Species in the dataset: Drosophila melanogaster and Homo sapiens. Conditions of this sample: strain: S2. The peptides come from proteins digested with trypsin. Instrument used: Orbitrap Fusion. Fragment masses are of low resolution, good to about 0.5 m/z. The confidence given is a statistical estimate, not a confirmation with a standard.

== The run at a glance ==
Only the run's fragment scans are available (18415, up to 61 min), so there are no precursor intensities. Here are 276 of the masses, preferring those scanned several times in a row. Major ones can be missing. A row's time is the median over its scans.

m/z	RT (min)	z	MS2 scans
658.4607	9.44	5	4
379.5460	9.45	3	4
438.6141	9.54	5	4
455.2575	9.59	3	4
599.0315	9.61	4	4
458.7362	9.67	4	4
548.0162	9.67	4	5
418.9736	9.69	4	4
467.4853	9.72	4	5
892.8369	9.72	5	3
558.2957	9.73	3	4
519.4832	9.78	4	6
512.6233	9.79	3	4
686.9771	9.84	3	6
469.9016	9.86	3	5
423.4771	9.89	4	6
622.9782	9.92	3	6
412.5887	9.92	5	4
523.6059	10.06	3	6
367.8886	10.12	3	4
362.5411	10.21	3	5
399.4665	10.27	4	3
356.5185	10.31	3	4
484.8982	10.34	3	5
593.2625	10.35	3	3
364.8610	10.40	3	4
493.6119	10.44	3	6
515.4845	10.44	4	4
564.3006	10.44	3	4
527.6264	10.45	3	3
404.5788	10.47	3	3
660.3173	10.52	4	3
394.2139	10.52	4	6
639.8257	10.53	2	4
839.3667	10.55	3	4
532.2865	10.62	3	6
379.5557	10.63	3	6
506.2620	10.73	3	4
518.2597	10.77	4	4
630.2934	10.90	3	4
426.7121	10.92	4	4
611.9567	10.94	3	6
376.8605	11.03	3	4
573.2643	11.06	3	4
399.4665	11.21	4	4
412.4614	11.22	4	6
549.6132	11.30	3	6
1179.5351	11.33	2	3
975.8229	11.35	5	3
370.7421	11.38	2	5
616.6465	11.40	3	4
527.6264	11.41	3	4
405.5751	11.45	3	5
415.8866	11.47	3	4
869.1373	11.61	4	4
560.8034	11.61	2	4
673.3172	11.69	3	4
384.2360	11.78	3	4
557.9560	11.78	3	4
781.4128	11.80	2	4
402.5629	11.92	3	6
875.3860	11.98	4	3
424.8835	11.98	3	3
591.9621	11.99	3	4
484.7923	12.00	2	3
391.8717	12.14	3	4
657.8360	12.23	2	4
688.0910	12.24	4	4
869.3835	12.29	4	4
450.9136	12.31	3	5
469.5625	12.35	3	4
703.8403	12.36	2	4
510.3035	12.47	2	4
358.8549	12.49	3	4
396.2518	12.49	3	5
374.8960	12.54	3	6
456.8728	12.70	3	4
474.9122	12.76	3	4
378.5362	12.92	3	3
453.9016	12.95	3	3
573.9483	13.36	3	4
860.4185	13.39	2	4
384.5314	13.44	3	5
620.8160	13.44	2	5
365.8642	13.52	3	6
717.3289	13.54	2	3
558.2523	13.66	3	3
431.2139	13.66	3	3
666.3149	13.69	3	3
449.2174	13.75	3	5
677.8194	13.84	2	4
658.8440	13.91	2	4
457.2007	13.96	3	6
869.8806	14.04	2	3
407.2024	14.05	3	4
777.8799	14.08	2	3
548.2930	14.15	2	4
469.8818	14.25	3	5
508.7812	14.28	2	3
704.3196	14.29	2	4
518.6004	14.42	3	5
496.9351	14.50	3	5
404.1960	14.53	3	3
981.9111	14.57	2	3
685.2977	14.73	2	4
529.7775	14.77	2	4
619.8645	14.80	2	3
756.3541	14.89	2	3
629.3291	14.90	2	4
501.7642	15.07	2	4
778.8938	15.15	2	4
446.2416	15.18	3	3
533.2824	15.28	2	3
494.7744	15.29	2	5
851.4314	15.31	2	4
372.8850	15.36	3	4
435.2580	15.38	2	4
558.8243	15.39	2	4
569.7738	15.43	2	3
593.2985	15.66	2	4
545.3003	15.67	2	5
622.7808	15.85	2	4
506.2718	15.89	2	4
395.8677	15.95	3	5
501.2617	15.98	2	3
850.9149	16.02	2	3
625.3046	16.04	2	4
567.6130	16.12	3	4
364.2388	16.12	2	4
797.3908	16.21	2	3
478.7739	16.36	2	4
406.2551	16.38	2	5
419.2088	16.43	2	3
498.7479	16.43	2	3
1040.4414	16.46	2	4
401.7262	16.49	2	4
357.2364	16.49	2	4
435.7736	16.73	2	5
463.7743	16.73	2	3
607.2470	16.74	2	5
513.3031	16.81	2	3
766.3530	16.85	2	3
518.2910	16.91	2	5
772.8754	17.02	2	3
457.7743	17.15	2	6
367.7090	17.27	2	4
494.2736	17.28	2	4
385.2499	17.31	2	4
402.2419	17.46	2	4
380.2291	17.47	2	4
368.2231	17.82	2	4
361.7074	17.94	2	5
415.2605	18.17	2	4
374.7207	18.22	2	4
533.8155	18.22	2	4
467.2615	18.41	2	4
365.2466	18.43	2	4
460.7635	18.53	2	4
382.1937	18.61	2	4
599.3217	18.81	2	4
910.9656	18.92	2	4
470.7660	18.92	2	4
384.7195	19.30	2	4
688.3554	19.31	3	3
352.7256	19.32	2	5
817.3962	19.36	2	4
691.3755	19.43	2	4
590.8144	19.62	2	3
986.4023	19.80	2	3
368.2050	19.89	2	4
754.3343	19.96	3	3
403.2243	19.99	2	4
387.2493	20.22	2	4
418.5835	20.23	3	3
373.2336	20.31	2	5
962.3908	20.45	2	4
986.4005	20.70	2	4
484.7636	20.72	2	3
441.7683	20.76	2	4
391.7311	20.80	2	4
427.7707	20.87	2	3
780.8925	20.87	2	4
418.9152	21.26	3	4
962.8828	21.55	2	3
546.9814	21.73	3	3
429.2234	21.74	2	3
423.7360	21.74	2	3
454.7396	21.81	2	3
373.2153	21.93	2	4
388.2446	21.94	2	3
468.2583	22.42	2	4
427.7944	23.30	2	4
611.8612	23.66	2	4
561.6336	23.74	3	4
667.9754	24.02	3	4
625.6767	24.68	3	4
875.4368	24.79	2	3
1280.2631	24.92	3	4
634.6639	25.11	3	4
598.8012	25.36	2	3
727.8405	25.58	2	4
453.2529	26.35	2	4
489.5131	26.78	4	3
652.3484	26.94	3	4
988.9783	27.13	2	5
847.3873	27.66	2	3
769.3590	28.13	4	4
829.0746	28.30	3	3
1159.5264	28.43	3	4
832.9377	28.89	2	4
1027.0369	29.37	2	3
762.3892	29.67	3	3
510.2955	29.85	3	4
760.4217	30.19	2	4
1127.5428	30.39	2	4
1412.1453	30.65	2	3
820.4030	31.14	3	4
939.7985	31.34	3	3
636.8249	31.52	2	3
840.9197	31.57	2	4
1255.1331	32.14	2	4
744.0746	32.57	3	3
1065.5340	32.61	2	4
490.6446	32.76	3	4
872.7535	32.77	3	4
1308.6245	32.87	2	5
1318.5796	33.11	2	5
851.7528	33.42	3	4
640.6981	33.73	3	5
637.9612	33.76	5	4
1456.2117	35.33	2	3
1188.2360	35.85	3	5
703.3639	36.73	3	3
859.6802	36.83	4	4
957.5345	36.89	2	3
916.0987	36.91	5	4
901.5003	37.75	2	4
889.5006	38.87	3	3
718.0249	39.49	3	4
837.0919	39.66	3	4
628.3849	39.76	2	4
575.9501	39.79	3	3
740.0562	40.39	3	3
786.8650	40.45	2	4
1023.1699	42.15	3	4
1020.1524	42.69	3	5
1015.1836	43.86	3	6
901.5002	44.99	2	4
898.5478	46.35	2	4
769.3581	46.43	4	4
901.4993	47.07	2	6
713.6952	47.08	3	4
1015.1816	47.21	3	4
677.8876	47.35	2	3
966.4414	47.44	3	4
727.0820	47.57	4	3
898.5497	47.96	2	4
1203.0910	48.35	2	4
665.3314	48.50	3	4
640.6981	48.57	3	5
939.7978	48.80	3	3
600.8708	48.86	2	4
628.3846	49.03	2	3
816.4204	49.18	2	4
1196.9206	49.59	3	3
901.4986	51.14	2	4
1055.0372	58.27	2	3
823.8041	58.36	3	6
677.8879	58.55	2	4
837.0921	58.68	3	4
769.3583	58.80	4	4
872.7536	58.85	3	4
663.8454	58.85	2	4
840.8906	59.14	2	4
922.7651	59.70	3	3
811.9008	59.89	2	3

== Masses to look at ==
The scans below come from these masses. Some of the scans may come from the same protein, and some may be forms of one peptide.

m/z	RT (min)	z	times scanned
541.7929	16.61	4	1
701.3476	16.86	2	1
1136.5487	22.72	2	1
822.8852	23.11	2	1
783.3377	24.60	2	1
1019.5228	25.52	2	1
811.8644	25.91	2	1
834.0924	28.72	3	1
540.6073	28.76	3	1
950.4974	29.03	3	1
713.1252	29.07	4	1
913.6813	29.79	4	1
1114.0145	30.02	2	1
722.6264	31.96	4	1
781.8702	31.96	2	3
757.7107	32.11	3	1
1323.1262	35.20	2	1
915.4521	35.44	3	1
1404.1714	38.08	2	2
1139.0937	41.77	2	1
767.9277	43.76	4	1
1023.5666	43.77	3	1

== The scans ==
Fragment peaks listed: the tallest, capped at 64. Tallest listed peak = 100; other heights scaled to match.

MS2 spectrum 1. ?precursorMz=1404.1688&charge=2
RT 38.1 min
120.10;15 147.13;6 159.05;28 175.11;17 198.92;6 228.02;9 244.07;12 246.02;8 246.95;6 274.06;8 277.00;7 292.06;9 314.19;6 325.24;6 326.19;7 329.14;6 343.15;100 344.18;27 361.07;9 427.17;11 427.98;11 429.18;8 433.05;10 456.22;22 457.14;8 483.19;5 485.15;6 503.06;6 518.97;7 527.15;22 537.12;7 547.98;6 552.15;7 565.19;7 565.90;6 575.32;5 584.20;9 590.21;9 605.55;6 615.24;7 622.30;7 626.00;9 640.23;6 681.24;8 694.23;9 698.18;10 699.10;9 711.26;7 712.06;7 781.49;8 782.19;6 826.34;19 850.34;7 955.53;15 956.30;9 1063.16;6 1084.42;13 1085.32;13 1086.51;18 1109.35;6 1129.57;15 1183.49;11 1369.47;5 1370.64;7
Peak identities:
| m/z | ion |
|---|---|
| 175.11 | y1 |
| 246.02 | y2 |
| 343.15 | y3 |
| 456.22 | y4 |
| 584.20 | y5 |
| 698.18 | y6 |
| 826.34 | y7 |
| 955.53 | y8 |
| 1084.42 | y9 |
| 1183.49 | y10 |
| 1369.47 | y11 |
| 292.06 | b3 |
| 565.19 | b5 |
| 228.02 | y2-H2O |
| 325.24 | y3-H2O |
| 326.19 | y3-NH3 |
| 681.24 | y6-NH3 |
| 274.06 | b3-H2O |
| 537.12 | a5 |
| 120.10 | imm. F |
| 159.05 | imm. W |
| 457.14 | y4 isotope |
Likeliest peptide: GFSWSPTDNVIAYWVEEQNQIPAR
How sure: confident
Runners-up: none found

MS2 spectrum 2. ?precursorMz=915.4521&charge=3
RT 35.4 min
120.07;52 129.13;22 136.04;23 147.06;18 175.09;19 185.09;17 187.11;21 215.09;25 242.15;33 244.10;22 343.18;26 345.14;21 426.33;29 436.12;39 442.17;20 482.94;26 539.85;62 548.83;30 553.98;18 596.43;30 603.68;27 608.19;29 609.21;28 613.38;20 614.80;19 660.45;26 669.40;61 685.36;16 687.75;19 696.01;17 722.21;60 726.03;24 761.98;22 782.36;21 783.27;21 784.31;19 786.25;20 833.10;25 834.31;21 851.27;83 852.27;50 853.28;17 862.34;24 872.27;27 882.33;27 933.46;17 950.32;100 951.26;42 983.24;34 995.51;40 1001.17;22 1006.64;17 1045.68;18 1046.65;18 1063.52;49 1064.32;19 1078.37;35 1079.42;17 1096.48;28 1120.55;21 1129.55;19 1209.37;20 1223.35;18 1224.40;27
Peak identities:
| m/z | ion |
|---|---|
| 175.09 | y1 |
| 436.12 | y3 |
| 608.19 | y5 |
| 722.21 | y6 |
| 851.27 | y7 |
| 426.33 | y7++ |
| 950.32 | y8 |
| 1063.52 | y9 |
| 1223.35 | y10 |
| 215.09 | b2 |
| 882.33 | b8 |
| 995.51 | b9 |
| 1096.48 | b10 |
| 548.83 | b10++ |
| 669.40 | b12++ |
| 726.03 | b13++ |
| 1078.37 | b10-H2O |
| 660.45 | b12-H2O++ |
| 187.11 | a2 |
| 783.27 | a7 |
| 120.07 | imm. F |
| 852.27 | y7 isotope |
| 951.26 | y8 isotope |
Likeliest peptide: VDPFHNTALTIQIAC(cam)LVENGDFNR
How sure: confident
Runners-up: none found

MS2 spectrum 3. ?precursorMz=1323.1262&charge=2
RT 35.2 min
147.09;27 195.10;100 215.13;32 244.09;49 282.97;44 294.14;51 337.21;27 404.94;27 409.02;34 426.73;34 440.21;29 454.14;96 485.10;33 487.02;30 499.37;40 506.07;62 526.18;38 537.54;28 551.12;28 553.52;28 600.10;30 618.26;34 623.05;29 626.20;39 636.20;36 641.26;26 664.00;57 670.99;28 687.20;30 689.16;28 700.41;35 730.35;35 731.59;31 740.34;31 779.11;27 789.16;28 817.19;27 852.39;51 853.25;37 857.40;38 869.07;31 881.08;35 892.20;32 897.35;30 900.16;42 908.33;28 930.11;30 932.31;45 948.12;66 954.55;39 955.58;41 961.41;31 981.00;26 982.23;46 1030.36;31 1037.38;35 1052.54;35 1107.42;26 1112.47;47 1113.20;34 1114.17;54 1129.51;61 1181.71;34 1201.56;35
Peak identities:
| m/z | ion |
|---|---|
| 147.09 | y1 |
| 897.35 | y15++ |
| 195.10 | b2 |
| 294.14 | b3 |
| 409.02 | b4 |
| 852.39 | b8 |
Likeliest peptide: GHVDTDNLETDEVDEEIVEFLVK
How sure: probable
Runners-up: none found

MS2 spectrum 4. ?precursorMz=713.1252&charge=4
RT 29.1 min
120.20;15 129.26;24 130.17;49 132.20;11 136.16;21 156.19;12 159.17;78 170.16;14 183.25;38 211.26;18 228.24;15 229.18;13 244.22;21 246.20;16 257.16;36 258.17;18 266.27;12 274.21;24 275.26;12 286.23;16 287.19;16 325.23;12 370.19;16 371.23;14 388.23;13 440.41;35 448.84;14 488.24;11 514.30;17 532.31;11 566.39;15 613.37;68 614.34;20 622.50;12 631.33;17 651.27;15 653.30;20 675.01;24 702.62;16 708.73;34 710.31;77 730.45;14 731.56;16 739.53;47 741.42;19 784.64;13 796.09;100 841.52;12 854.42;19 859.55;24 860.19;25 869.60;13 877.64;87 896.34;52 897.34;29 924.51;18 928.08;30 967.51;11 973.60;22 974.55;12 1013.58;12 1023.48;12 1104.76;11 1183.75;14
Peak identities:
| m/z | ion |
|---|---|
| 653.30 | y6 |
| 710.31 | y7 |
| 896.34 | y8 |
| 448.84 | y8++ |
| 731.56 | y14++ |
| 488.24 | y14+++ |
| 973.60 | y18++ |
| 1023.48 | y19++ |
| 1104.76 | y20++ |
| 1183.75 | y22++ |
| 274.21 | b2 |
| 257.16 | y2-H2O |
| 708.73 | p-H2O++++ |
| 120.20 | imm. F |
| 136.16 | imm. Y |
| 159.17 | imm. W |
| 897.34 | y8 isotope |
Likeliest peptide: WSPLGTYVVTFHKPGVAIWGGSSFQK
How sure: confident
Runners-up: none found

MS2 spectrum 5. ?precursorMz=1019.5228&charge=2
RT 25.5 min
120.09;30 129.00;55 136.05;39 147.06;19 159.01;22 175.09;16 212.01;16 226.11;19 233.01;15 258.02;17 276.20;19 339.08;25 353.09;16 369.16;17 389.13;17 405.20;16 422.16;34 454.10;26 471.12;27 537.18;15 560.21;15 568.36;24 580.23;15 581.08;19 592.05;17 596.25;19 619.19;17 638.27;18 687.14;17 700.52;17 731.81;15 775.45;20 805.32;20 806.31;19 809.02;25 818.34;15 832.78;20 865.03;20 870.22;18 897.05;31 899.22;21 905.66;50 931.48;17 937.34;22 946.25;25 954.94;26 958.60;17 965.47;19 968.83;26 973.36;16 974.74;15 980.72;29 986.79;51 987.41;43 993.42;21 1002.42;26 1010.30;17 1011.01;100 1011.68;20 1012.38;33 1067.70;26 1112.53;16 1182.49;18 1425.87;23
Peak identities:
| m/z | ion |
|---|---|
| 147.06 | y1 |
| 422.16 | y3 |
| 537.18 | y4 |
| 638.27 | y5 |
| 1012.38 | y8 |
| 1182.49 | y10 |
| 592.05 | y10++ |
| 905.66 | y15++ |
| 471.12 | b4 |
| 809.02 | b14++ |
| 129.00 | y1-H2O |
| 258.02 | y2-NH3 |
| 405.20 | y3-NH3 |
| 339.08 | b3-H2O |
| 454.10 | b4-NH3 |
| 580.23 | a5 |
| 1010.30 | p-H2O++ |
| 120.09 | imm. F |
Likeliest peptide: LDKNHTFAVNLFTDFQK
How sure: confident
Runners-up: none found

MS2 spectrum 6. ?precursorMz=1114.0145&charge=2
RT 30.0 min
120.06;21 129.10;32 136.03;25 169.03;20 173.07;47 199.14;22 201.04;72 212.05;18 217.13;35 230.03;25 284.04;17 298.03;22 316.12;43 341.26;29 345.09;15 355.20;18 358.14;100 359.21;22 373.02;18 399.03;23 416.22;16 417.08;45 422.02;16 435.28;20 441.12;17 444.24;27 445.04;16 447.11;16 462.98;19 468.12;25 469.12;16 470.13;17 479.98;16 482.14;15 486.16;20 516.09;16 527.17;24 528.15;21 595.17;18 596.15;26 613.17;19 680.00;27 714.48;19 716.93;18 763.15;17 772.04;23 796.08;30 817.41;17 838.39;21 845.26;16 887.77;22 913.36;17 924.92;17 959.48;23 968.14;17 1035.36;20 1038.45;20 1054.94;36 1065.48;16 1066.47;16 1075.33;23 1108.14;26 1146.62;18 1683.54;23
Peak identities:
| m/z | ion |
|---|---|
| 358.14 | y3 |
| 486.16 | y4 |
| 201.04 | b2 |
| 316.12 | b3 |
| 417.08 | b4 |
| 129.10 | y1-H2O |
| 468.12 | y4-H2O |
| 298.03 | b3-H2O |
| 399.03 | b4-H2O |
| 527.17 | b5-H2O |
| 173.07 | a2 |
| 120.06 | imm. F |
| 136.03 | imm. Y |
| 359.21 | y3 isotope |
Likeliest peptide: SLDTQPAEMSLEEYFQPNK
How sure: probable
Runners-up: none found

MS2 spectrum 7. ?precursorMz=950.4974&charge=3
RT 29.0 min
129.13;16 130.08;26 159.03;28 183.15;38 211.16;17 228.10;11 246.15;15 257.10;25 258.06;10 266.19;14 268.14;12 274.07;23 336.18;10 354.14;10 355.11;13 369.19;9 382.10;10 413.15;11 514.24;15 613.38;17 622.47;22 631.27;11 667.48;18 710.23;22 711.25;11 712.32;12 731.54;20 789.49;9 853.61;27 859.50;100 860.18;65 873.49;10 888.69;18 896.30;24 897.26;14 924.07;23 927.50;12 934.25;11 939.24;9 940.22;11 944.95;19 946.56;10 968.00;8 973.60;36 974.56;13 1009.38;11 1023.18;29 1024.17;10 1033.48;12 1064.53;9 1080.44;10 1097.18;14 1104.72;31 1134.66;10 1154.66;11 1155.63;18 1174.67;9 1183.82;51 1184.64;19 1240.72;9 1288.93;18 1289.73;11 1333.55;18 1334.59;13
Same neutral mass as scan 4, in a different charge state and at about the same time. Recurring here: that scan's b2, y7, y8, y14++, y18++, y19++, y20++ and y22++.
Peak identities:
| m/z | ion |
|---|---|
| 710.23 | y7 |
| 896.30 | y8 |
| 1009.38 | y9 |
| 1080.44 | y10 |
| 1333.55 | y13 |
| 667.48 | y13++ |
| 731.54 | y14++ |
| 873.49 | y16++ |
| 924.07 | y17++ |
| 973.60 | y18++ |
| 1023.18 | y19++ |
| 1104.72 | y20++ |
| 1183.82 | y22++ |
| 789.49 | y22+++ |
| 1288.93 | y24++ |
| 859.50 | y24+++ |
| 888.69 | y25+++ |
| 274.07 | b2 |
| 257.10 | y2-H2O |
| 1174.67 | y22-H2O++ |
| 159.03 | imm. W |
| 711.25 | y7 isotope |
| 897.26 | y8 isotope |
| 1334.59 | y13 isotope |
Likeliest peptide: WSPLGTYVVTFHKPGVAIWGGSSFQK
How sure: confident
Runners-up: none found

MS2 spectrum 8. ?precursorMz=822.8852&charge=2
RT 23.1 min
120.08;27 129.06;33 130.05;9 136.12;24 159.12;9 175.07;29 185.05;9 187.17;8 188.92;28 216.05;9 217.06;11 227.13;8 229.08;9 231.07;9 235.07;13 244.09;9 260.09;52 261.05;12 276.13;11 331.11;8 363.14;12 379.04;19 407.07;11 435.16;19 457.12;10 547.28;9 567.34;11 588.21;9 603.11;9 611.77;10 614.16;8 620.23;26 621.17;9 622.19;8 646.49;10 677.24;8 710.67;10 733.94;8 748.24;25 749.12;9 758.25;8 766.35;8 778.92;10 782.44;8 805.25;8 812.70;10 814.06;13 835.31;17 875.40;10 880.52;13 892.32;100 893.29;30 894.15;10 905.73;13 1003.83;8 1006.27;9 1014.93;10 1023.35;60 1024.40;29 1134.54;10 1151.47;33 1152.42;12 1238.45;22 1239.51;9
Peak identities:
| m/z | ion |
|---|---|
| 175.07 | y1 |
| 435.16 | y3 |
| 620.23 | y5 |
| 748.24 | y6 |
| 835.31 | y7 |
| 892.32 | y8 |
| 1023.35 | y9 |
| 1151.47 | y10 |
| 1238.45 | y11 |
| 188.92 | b2 |
| 260.09 | b3 |
| 407.07 | b4 |
| 622.19 | b6 |
| 379.04 | a4 |
| 814.06 | p-H2O++ |
| 120.08 | imm. F |
| 621.17 | y5 isotope |
| 749.12 | y6 isotope |
| 893.29 | y8 isotope |
| 1024.40 | y9 isotope |
| 1152.42 | y10 isotope |
| 1239.51 | y11 isotope |
Likeliest peptide: MGAFSQMGSQGQFIR
How sure: confident
Runners-up: none found

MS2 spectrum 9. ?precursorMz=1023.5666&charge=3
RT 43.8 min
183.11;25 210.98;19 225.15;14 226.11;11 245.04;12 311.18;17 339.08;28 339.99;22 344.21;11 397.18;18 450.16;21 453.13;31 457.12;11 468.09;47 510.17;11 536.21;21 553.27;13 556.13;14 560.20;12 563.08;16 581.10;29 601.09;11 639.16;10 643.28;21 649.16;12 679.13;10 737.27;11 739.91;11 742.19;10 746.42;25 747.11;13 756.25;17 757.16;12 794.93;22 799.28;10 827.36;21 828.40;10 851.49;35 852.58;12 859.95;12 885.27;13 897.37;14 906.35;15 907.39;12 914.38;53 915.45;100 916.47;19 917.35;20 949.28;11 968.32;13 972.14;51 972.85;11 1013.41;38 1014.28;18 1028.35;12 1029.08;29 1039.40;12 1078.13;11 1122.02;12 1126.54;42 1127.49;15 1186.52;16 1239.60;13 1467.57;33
Peak identities:
| m/z | ion |
|---|---|
| 643.28 | y6 |
| 756.25 | y7 |
| 827.36 | y8 |
| 914.38 | y9 |
| 1013.41 | y10 |
| 1126.54 | y11 |
| 1239.60 | y12 |
| 225.15 | b2 |
| 746.42 | b13++ |
| 794.93 | b14++ |
| 851.49 | b15++ |
| 915.45 | b16++ |
| 972.14 | b17++ |
| 1028.35 | b18++ |
| 1078.13 | b19++ |
| 1122.02 | b20++ |
| 885.27 | b24+++ |
| 311.18 | y3-H2O |
| 897.37 | y9-NH3 |
| 906.35 | b16-H2O++ |
| 828.40 | y8 isotope |
| 1014.28 | y10 isotope |
| 1127.49 | y11 isotope |
Likeliest peptide: HSFEIIHLLTGENPLQILVSAIINSGPR
How sure: probable
Runners-up: none found

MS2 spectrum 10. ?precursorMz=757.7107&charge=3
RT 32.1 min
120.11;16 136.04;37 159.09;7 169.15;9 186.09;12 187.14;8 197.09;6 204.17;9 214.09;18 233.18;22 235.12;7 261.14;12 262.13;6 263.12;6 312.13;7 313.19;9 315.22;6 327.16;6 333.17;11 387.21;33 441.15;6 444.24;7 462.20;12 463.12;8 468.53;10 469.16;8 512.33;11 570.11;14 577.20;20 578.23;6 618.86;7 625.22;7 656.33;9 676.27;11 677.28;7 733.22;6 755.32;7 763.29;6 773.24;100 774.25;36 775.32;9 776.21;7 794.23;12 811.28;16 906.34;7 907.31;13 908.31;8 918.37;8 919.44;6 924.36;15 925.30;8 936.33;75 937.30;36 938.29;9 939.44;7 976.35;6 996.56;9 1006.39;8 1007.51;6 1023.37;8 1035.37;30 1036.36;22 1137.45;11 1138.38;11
Peak identities:
| m/z | ion |
|---|---|
| 204.17 | y2 |
| 333.17 | y3 |
| 577.20 | y5 |
| 676.27 | y6 |
| 773.24 | y7 |
| 387.21 | y7++ |
| 936.33 | y8 |
| 1035.37 | y9 |
| 261.14 | b2 |
| 625.22 | b5 |
| 313.19 | b5++ |
| 811.28 | b7 |
| 924.36 | b8 |
| 1023.37 | b9 |
| 512.33 | b9++ |
| 1137.45 | b10 |
| 618.86 | b11++ |
| 186.09 | y2-H2O |
| 755.32 | y7-H2O |
| 918.37 | y8-H2O |
| 794.23 | b7-NH3 |
| 906.34 | b8-H2O |
| 907.31 | b8-NH3 |
| 233.18 | a2 |
| 462.20 | y4 or b4 |
| 120.11 | imm. F |
| 136.04 | imm. Y |
| 578.23 | y5 isotope |
| 774.25 | y7 isotope |
| 908.31 | b8-NH3 isotope |
| 925.30 | b8 isotope |
| 937.30 | y8 isotope |
| 1036.36 | y9 isotope |
Likeliest peptide: LFSNYGEIVNVVYPVDEEGK
How sure: confident
Runners-up: none found

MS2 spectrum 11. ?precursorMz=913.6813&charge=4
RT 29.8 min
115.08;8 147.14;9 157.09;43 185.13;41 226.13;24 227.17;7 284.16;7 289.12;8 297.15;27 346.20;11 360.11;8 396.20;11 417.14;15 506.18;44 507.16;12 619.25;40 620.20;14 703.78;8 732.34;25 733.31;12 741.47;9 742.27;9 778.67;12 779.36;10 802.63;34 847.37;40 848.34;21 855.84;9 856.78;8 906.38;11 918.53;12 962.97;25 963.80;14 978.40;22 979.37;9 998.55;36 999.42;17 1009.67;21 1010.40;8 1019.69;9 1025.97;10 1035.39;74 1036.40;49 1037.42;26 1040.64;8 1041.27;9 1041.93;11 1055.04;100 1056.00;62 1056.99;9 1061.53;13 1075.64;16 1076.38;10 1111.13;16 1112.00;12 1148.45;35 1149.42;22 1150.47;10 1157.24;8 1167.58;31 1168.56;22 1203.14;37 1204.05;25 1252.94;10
Peak identities:
| m/z | ion |
|---|---|
| 147.14 | y1 |
| 346.20 | y3 |
| 506.18 | y4 |
| 619.25 | y5 |
| 732.34 | y6 |
| 847.37 | y7 |
| 978.40 | y8 |
| 1035.39 | y9 |
| 1148.45 | y10 |
| 1041.93 | y18++ |
| 185.13 | b2 |
| 284.16 | b3 |
| 918.53 | b16++ |
| 998.55 | b17++ |
| 1055.04 | b18++ |
| 703.78 | b18+++ |
| 1167.58 | b20++ |
| 778.67 | b20+++ |
| 1203.14 | b21++ |
| 802.63 | b21+++ |
| 1252.94 | b22++ |
| 157.09 | a2 |
| 507.16 | y4 isotope |
| 620.20 | y5 isotope |
| 733.31 | y6 isotope |
| 848.34 | y7 isotope |
| 979.37 | y8 isotope |
| 1036.40 | y9 isotope |
| 1149.42 | y10 isotope |
Likeliest peptide: AIVDC(cam)GFEHPSEVQHEC(cam)IPQAVLGMDILC(cam)QAK
How sure: confident
Runners-up: none found

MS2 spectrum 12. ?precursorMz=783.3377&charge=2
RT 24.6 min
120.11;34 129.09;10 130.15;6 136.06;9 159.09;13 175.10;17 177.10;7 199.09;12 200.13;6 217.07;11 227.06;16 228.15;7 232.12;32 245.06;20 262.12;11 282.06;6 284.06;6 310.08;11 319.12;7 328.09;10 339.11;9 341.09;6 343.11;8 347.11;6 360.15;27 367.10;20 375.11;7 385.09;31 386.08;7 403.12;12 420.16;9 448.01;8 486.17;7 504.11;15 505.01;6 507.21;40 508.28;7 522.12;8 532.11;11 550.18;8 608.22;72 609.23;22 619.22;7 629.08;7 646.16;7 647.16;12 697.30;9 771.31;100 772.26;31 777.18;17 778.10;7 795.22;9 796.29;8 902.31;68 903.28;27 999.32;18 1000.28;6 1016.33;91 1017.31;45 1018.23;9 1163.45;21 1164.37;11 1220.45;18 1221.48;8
Peak identities:
| m/z | ion |
|---|---|
| 175.10 | y1 |
| 232.12 | y2 |
| 360.15 | y3 |
| 507.21 | y4 |
| 608.22 | y5 |
| 771.31 | y6 |
| 902.31 | y7 |
| 1016.33 | y8 |
| 1163.45 | y9 |
| 1220.45 | y10 |
| 245.06 | b2 |
| 403.12 | b4 |
| 550.18 | b5 |
| 795.22 | b7 |
| 343.11 | y3-NH3 |
| 999.32 | y8-NH3 |
| 227.06 | b2-H2O |
| 328.09 | b3-H2O |
| 385.09 | b4-H2O |
| 532.11 | b5-H2O |
| 646.16 | b6-H2O |
| 647.16 | b6-NH3 |
| 777.18 | b7-H2O |
| 217.07 | a2 |
| 375.11 | a4 |
| 522.12 | a5 |
| 120.11 | imm. F |
| 136.06 | imm. Y |
| 386.08 | b4-H2O isotope |
| 508.28 | y4 isotope |
| 609.23 | y5 isotope |
| 772.26 | y6 isotope |
| 778.10 | b7-H2O isotope |
| 903.28 | y7 isotope |
| 1000.28 | y8-NH3 isotope |
| 1017.31 | y8 isotope |
| 1164.37 | y9 isotope |
| 1221.48 | y10 isotope |
Likeliest peptide: EDTGFNMYTFQGR
How sure: confident
Runners-up: none found

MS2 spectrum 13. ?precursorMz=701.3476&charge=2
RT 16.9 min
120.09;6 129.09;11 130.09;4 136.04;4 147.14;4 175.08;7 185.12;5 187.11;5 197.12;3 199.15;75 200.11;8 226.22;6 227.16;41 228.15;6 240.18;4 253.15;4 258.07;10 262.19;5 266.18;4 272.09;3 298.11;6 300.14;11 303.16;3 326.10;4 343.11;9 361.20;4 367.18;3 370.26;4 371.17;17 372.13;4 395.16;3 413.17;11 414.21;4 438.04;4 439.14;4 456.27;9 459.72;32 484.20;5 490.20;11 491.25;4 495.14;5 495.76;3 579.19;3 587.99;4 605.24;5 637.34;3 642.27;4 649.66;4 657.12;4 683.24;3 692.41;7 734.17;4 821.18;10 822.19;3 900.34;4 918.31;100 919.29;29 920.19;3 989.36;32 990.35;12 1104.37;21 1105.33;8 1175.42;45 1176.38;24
Peak identities:
| m/z | ion |
|---|---|
| 175.08 | y1 |
| 262.19 | y2 |
| 361.20 | y3 |
| 490.20 | y4 |
| 605.24 | y5 |
| 734.17 | y6 |
| 821.18 | y7 |
| 918.31 | y8 |
| 459.72 | y8++ |
| 989.36 | y9 |
| 495.14 | y9++ |
| 1104.37 | y10 |
| 1175.42 | y11 |
| 227.16 | b2 |
| 298.11 | b3 |
| 413.17 | b4 |
| 484.20 | b5 |
| 343.11 | y3-H2O |
| 900.34 | y8-H2O |
| 395.16 | b4-H2O |
| 199.15 | a2 |
| 456.27 | a5 |
| 692.41 | p-H2O++ |
| 414.21 | b4 isotope |
| 491.25 | y4 isotope |
| 822.19 | y7 isotope |
| 919.29 | y8 isotope |
| 990.35 | y9 isotope |
| 1105.33 | y10 isotope |
| 1176.38 | y11 isotope |
Likeliest peptide: LIADAPSEDEVSR
How sure: confident
Runners-up: none found

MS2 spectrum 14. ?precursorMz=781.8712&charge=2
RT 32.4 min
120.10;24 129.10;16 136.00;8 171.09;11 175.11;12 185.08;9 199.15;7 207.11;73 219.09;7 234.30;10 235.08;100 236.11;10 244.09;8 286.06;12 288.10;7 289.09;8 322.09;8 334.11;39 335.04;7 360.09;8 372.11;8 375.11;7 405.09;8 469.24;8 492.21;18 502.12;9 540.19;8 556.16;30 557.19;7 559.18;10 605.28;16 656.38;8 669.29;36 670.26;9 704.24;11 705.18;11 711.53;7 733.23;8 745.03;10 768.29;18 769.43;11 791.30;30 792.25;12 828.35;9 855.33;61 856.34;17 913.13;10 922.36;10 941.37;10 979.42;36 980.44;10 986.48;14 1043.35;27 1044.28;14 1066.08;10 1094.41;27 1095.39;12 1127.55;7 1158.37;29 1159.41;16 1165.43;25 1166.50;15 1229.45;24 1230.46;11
Peak identities:
| m/z | ion |
|---|---|
| 175.11 | y1 |
| 322.09 | y2 |
| 469.24 | y3 |
| 556.16 | y4 |
| 669.29 | y5 |
| 768.29 | y6 |
| 855.33 | y7 |
| 986.48 | y8 |
| 1043.35 | y9 |
| 1158.37 | y10 |
| 1229.45 | y11 |
| 235.08 | b2 |
| 334.11 | b3 |
| 405.09 | b4 |
| 1094.41 | b11 |
| 502.12 | b5-H2O |
| 559.18 | b6-H2O |
| 207.11 | a2 |
| 492.21 | a5 |
| 979.42 | a10 |
| 120.10 | imm. F |
| 557.19 | y4 isotope |
| 670.26 | y5 isotope |
| 769.43 | y6 isotope |
| 856.34 | y7 isotope |
| 1044.28 | y9 isotope |
| 1095.39 | b11 isotope |
| 1159.41 | y10 isotope |
| 1230.46 | y11 isotope |
Likeliest peptide: SFVADGMSVLSM(ox)FR
How sure: confident
Runners-up: none found

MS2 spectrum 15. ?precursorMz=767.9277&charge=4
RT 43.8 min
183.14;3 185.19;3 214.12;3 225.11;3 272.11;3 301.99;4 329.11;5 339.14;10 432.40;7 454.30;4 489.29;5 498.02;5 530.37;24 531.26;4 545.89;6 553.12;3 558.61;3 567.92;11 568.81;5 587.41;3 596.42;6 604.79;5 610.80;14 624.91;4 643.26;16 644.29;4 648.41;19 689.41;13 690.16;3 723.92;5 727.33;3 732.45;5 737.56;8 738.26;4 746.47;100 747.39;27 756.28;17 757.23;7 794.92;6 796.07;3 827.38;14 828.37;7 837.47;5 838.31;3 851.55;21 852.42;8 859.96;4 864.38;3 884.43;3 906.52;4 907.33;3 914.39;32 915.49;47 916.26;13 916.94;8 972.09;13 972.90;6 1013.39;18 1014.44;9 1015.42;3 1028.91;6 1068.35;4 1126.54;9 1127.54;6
The same neutral mass as scan 9, at another charge and at about the same time. The peaks in common include scan 9's b16++, b17++, y6, y7, y8, y9, y10 and y11.
Peak identities:
| m/z | ion |
|---|---|
| 272.11 | y2 |
| 329.11 | y3 |
| 643.26 | y6 |
| 756.28 | y7 |
| 827.38 | y8 |
| 914.39 | y9 |
| 1013.39 | y10 |
| 1126.54 | y11 |
| 225.11 | b2 |
| 727.33 | b6 |
| 864.38 | b7 |
| 689.41 | b12++ |
| 746.47 | b13++ |
| 794.92 | b14++ |
| 530.37 | b14+++ |
| 851.55 | b15++ |
| 567.92 | b15+++ |
| 915.49 | b16++ |
| 610.80 | b16+++ |
| 972.09 | b17++ |
| 648.41 | b17+++ |
| 644.29 | y6 isotope |
| 757.23 | y7 isotope |
| 828.37 | y8 isotope |
| 1014.44 | y10 isotope |
| 1127.54 | y11 isotope |
Likeliest peptide: HSFEIIHLLTGENPLQILVSAIINSGPR
How sure: confident
Runners-up: none found

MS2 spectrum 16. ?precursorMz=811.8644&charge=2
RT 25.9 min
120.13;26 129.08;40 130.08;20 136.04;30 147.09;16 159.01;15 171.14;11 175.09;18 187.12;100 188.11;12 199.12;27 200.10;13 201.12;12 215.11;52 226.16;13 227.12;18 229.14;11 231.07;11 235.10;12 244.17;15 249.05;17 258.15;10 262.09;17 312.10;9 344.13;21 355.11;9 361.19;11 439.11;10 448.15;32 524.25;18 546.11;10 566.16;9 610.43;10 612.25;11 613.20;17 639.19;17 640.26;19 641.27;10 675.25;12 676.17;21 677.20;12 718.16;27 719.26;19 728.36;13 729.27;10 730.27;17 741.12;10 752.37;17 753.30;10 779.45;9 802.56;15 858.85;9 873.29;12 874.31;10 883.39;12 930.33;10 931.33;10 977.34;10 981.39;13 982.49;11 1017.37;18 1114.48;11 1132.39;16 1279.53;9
Peak identities:
| m/z | ion |
|---|---|
| 147.09 | y1 |
| 262.09 | y2 |
| 361.19 | y3 |
| 524.25 | y4 |
| 728.36 | y6 |
| 930.33 | y8 |
| 1017.37 | y9 |
| 1132.39 | y10 |
| 1279.53 | y11 |
| 640.26 | y11++ |
| 215.11 | b2 |
| 344.13 | b3 |
| 129.08 | y1-H2O |
| 675.25 | b6-H2O |
| 187.12 | a2 |
| 120.13 | imm. F |
| 136.04 | imm. Y |
Likeliest peptide: TLEFDSSDGFYVDK
How sure: confident
Runners-up: none found

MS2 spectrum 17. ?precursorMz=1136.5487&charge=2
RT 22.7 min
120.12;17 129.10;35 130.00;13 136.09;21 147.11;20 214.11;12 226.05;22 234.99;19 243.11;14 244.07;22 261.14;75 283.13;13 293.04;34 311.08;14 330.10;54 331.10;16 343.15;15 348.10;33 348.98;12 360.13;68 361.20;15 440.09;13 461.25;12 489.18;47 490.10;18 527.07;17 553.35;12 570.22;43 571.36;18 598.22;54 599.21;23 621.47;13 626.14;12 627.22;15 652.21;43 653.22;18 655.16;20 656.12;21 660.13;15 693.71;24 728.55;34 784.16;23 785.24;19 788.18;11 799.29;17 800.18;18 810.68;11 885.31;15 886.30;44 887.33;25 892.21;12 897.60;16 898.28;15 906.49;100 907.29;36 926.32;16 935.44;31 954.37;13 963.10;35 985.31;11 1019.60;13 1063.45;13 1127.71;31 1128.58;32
Peak identities:
| m/z | ion |
|---|---|
| 147.11 | y1 |
| 261.14 | y2 |
| 360.13 | y3 |
| 489.18 | y4 |
| 652.21 | y5 |
| 799.29 | y6 |
| 886.30 | y7 |
| 985.31 | y8 |
| 906.49 | y16++ |
| 963.10 | y17++ |
| 1019.60 | y18++ |
| 234.99 | b2 |
| 348.10 | b3 |
| 461.25 | b4 |
| 598.22 | b5 |
| 655.16 | b6 |
| 784.16 | b7 |
| 885.31 | b8 |
| 129.10 | y1-H2O |
| 243.11 | y2-H2O |
| 244.07 | y2-NH3 |
| 330.10 | b3-H2O |
| 570.22 | a5 |
| 627.22 | a6 |
| 1063.45 | b19++ or y19++ |
| 1127.71 | p-H2O++ |
| 136.09 | imm. Y |
| 361.20 | y3 isotope |
| 490.10 | y4 isotope |
| 599.21 | b5 isotope |
| 653.22 | y5 isotope |
| 887.33 | y7 isotope |
Likeliest peptide: FSIIHGETNSSNVSFYEVNK
How sure: confident
Runners-up: none found

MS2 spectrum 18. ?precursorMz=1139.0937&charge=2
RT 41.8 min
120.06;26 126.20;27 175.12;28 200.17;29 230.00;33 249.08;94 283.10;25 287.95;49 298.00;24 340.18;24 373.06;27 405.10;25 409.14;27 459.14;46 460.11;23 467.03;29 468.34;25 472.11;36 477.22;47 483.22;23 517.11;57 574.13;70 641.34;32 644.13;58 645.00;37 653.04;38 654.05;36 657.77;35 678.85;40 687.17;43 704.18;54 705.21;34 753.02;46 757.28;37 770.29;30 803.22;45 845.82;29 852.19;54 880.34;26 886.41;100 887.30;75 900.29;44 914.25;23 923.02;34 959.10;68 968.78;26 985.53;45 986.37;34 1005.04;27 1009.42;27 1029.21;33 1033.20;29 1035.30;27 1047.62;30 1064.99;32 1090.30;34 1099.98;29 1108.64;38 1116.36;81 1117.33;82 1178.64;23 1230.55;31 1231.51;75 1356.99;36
Peak identities:
| m/z | ion |
|---|---|
| 175.12 | y1 |
| 287.95 | y2 |
| 644.13 | y5 |
| 757.28 | y6 |
| 886.41 | y7 |
| 985.53 | y8 |
| 1116.36 | y9 |
| 1230.55 | y10 |
| 249.08 | b2 |
| 477.22 | b4 |
| 704.18 | b6 |
| 1047.62 | b9 |
| 459.14 | b4-H2O |
| 574.13 | b5-NH3 |
| 687.17 | b6-NH3 |
| 120.06 | imm. F |
| 986.37 | y8 isotope |
Likeliest peptide: TFLDNLTELNMVEIQDIIR
How sure: confident
Runners-up: none found

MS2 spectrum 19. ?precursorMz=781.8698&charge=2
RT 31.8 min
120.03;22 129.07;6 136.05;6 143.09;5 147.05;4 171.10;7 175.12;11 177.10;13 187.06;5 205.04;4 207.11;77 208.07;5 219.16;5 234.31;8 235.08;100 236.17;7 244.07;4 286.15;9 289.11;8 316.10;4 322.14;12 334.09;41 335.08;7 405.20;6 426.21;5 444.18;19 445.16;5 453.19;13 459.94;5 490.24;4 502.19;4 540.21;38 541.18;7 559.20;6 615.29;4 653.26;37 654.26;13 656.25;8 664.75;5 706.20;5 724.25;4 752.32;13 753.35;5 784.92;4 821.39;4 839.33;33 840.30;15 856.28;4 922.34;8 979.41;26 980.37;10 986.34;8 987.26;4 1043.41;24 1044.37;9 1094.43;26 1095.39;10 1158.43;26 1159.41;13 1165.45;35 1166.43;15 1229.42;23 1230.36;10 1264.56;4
The same precursor as scan 14. A modification may sit on another residue here, which would move the fragments between the two sites. Recurring here: that scan's b3, b4, y1, y2, y8, y9, y10 and y11.
Peak identities:
| m/z | ion |
|---|---|
| 175.12 | y1 |
| 322.14 | y2 |
| 453.19 | y3 |
| 540.21 | y4 |
| 653.26 | y5 |
| 752.32 | y6 |
| 839.33 | y7 |
| 986.34 | y8 |
| 1043.41 | y9 |
| 1158.43 | y10 |
| 1229.42 | y11 |
| 615.29 | y11++ |
| 664.75 | y12++ |
| 235.08 | b2 |
| 334.09 | b3 |
| 405.20 | b4 |
| 724.25 | b7 |
| 821.39 | y7-H2O |
| 316.10 | b3-H2O |
| 502.19 | b5-H2O |
| 559.20 | b6-H2O |
| 706.20 | b7-H2O |
| 207.11 | a2 |
| 120.03 | imm. F |
| 541.18 | y4 isotope |
| 654.26 | y5 isotope |
| 753.35 | y6 isotope |
| 840.30 | y7 isotope |
| 987.26 | y8 isotope |
| 1044.37 | y9 isotope |
| 1159.41 | y10 isotope |
| 1230.36 | y11 isotope |
Likeliest peptide: SFVADGM(ox)SVLSMFR
How sure: confident
Runners-up: none found

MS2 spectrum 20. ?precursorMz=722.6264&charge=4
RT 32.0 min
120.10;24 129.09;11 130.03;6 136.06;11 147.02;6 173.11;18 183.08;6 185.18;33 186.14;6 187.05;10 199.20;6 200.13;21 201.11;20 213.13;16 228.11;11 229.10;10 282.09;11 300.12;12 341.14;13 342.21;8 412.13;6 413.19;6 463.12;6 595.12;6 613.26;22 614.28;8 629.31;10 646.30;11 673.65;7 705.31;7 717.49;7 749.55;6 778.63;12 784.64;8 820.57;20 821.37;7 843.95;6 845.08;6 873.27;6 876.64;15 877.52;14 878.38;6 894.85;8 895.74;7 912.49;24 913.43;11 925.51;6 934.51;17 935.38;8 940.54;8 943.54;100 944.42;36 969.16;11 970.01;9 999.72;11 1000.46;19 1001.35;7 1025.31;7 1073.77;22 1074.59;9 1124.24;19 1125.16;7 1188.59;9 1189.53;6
Peak identities:
| m/z | ion |
|---|---|
| 894.85 | y14++ |
| 943.54 | y15++ |
| 629.31 | y15+++ |
| 1000.46 | y16++ |
| 1073.77 | y17++ |
| 1124.24 | y18++ |
| 1188.59 | y19++ |
| 213.13 | b2 |
| 300.12 | b3 |
| 934.51 | y15-H2O++ |
| 282.09 | b3-H2O |
| 705.31 | b13-H2O++ |
| 185.18 | a2 |
| 120.10 | imm. F |
| 136.06 | imm. Y |
Likeliest peptide: LVSIVETFLPTNLDRLDVEEEHYR
How sure: confident
Runners-up: none found

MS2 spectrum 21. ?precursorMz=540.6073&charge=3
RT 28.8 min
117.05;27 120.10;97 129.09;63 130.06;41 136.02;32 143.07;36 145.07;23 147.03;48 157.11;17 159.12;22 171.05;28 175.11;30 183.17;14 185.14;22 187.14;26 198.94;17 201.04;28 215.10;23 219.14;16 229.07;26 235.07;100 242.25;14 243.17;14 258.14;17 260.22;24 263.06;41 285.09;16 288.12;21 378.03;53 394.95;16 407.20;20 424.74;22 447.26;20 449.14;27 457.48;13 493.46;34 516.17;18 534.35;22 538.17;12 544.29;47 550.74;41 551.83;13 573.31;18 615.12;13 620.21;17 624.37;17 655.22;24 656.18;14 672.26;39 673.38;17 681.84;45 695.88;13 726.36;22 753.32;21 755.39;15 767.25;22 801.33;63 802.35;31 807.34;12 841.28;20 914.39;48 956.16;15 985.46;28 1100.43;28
Peak identities:
| m/z | ion |
|---|---|
| 147.03 | y1 |
| 260.22 | y2 |
| 407.20 | y3 |
| 544.29 | y4 |
| 672.26 | y5 |
| 801.33 | y6 |
| 914.39 | y7 |
| 985.46 | y8 |
| 493.46 | y8++ |
| 1100.43 | y9 |
| 550.74 | y9++ |
| 624.37 | y10++ |
| 681.84 | y11++ |
| 145.07 | b2 |
| 258.14 | b3 |
| 129.09 | y1-H2O |
| 655.22 | y5-NH3 |
| 117.05 | a2 |
| 120.10 | imm. F |
| 673.38 | y5 isotope |
| 802.35 | y6 isotope |
Likeliest peptide: SGIDFDALEQHFIK
How sure: confident
Runners-up: none found

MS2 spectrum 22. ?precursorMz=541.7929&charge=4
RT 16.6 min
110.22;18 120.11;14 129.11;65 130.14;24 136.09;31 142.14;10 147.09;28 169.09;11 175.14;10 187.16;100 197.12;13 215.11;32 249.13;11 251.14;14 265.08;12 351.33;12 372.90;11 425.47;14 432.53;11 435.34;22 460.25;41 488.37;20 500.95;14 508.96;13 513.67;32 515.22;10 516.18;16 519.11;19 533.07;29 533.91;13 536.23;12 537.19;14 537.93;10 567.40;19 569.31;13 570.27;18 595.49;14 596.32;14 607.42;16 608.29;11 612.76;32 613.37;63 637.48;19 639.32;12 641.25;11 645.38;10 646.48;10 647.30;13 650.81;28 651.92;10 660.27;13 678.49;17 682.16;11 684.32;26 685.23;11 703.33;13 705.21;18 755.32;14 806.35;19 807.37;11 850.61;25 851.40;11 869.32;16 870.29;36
Peak identities:
| m/z | ion |
|---|---|
| 147.09 | y1 |
| 519.11 | y4 |
| 647.30 | y5 |
| 850.61 | y14++ |
| 613.37 | y15+++ |
| 215.11 | b2 |
| 596.32 | b10++ |
| 129.11 | y1-H2O |
| 197.12 | b2-H2O |
| 187.16 | a2 |
| 110.22 | imm. H |
| 136.09 | imm. Y |
Likeliest peptide: LTLHGLQQHYVNLKENEK
How sure: confident
Runners-up: none found

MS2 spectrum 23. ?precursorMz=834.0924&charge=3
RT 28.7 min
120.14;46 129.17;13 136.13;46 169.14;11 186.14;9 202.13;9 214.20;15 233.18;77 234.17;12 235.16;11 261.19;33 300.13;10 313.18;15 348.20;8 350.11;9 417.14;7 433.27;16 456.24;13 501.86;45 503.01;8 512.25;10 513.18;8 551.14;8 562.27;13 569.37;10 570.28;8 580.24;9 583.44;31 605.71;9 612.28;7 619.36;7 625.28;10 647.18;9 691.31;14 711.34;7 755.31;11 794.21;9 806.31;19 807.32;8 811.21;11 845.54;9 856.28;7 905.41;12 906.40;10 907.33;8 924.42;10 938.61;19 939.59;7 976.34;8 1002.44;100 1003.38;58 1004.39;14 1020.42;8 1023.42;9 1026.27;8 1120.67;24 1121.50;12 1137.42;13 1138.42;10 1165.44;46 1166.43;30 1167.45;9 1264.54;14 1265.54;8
Compared with scan 10, this peptide measures about 229.15 Da heavier. Recurring here: scan 10's b2, b5, b7, b8, b9 and b10. Shifted by that mass: scan 10's y2 to 433.27 (y4 here), y3 to 562.27 (y5 here), y5 to 806.31 (y7 here), y6 to 905.41 (y8 here), y7 to 1002.44 (y9 here).
Peak identities:
| m/z | ion |
|---|---|
| 433.27 | y4 |
| 562.27 | y5 |
| 691.31 | y6 |
| 806.31 | y7 |
| 905.41 | y8 |
| 1002.44 | y9 |
| 501.86 | y9++ |
| 1165.44 | y10 |
| 583.44 | y10++ |
| 1264.54 | y11 |
| 845.54 | y15++ |
| 938.61 | y17++ |
| 1020.42 | y18++ |
| 1120.67 | y20++ |
| 261.19 | b2 |
| 348.20 | b3 |
| 625.28 | b5 |
| 811.21 | b7 |
| 924.42 | b8 |
| 1023.42 | b9 |
| 1137.42 | b10 |
| 569.37 | b10++ |
| 794.21 | b7-NH3 |
| 233.18 | a2 |
| 120.14 | imm. F |
| 136.13 | imm. Y |
| 807.32 | y7 isotope |
| 1003.38 | y9 isotope |
| 1138.42 | b10 isotope |
| 1166.43 | y10 isotope |
| 1265.54 | y11 isotope |
Likeliest peptide: LFSNYGEIVNVVYPVDEEGKTK
How sure: confident
Runners-up: none found

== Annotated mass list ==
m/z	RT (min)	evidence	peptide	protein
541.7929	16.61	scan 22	LTLHGLQQHYVNLKENEK	Hel25E
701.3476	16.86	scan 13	LIADAPSEDEVSR	Uncharacterized protein, isoform A (Q9VXW9)
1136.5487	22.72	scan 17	FSIIHGETNSSNVSFYEVNK	eIF3b
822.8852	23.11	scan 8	MGAFSQMGSQGQFIR	Dp
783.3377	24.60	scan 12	EDTGFNMYTFQGR	eIF3b
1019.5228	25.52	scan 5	LDKNHTFAVNLFTDFQK	eIF3b
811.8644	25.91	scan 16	TLEFDSSDGFYVDK	Uncharacterized protein, isoform A (Q9VXW9)
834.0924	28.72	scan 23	LFSNYGEIVNVVYPVDEEGKTK	eIF3b
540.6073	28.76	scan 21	SGIDFDALEQHFIK	Protein VAC14 homolog (Q8T989)
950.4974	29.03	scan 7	WSPLGTYVVTFHKPGVAIWGGSSFQK	eIF3b
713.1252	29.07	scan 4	WSPLGTYVVTFHKPGVAIWGGSSFQK	eIF3b
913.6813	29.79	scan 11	AIVDC(cam)GFEHPSEVQHEC(cam)IPQAVLGMDILC(cam)QAK	Hel25E
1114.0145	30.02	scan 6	SLDTQPAEMSLEEYFQPNK	Uncharacterized protein, isoform A (Q9VXW9)
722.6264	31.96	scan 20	LVSIVETFLPTNLDRLDVEEEHYR	Uncharacterized protein, isoform A (Q9VXW9)
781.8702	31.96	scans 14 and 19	SFVADGMSVLSM(ox)FR	eIF3b
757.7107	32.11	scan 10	LFSNYGEIVNVVYPVDEEGK	eIF3b
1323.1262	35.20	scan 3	GHVDTDNLETDEVDEEIVEFLVK	eIF3b
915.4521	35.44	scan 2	VDPFHNTALTIQIAC(cam)LVENGDFNR	Cdc16
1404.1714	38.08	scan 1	GFSWSPTDNVIAYWVEEQNQIPAR	eIF3b
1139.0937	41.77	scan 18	TFLDNLTELNMVEIQDIIR	LD23647p (Q9VK59)
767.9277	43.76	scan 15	HSFEIIHLLTGENPLQILVSAIINSGPR	RpS5a
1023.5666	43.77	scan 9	HSFEIIHLLTGENPLQILVSAIINSGPR	RpS5a

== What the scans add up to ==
- Scans 1, 3, 4, 5, 7, 10, 12, 14, 17, 19 and 23: 9 peptides of Eukaryotic translation initiation factor 3 subunit B (eIF3b, Q0E940). These scans cover residues 82-103, 128-144, 218-243, 289-302, 341-364, 459-478, 558-570 and 661-683 of its 690 residues.
- Scans 6, 13, 16 and 20: 4 peptides of Uncharacterized protein, isoform A (Dmel\CG5877, Q9VXW9). These scans cover residues 87-100, 156-168, 701-719 and 879-902 of its 984 residues.
- Scans 11 and 22: 2 peptides of ATP-dependent RNA helicase WM6 (Hel25E, Q27268). These scans cover residues 55-86 and 254-271 of its 424 residues.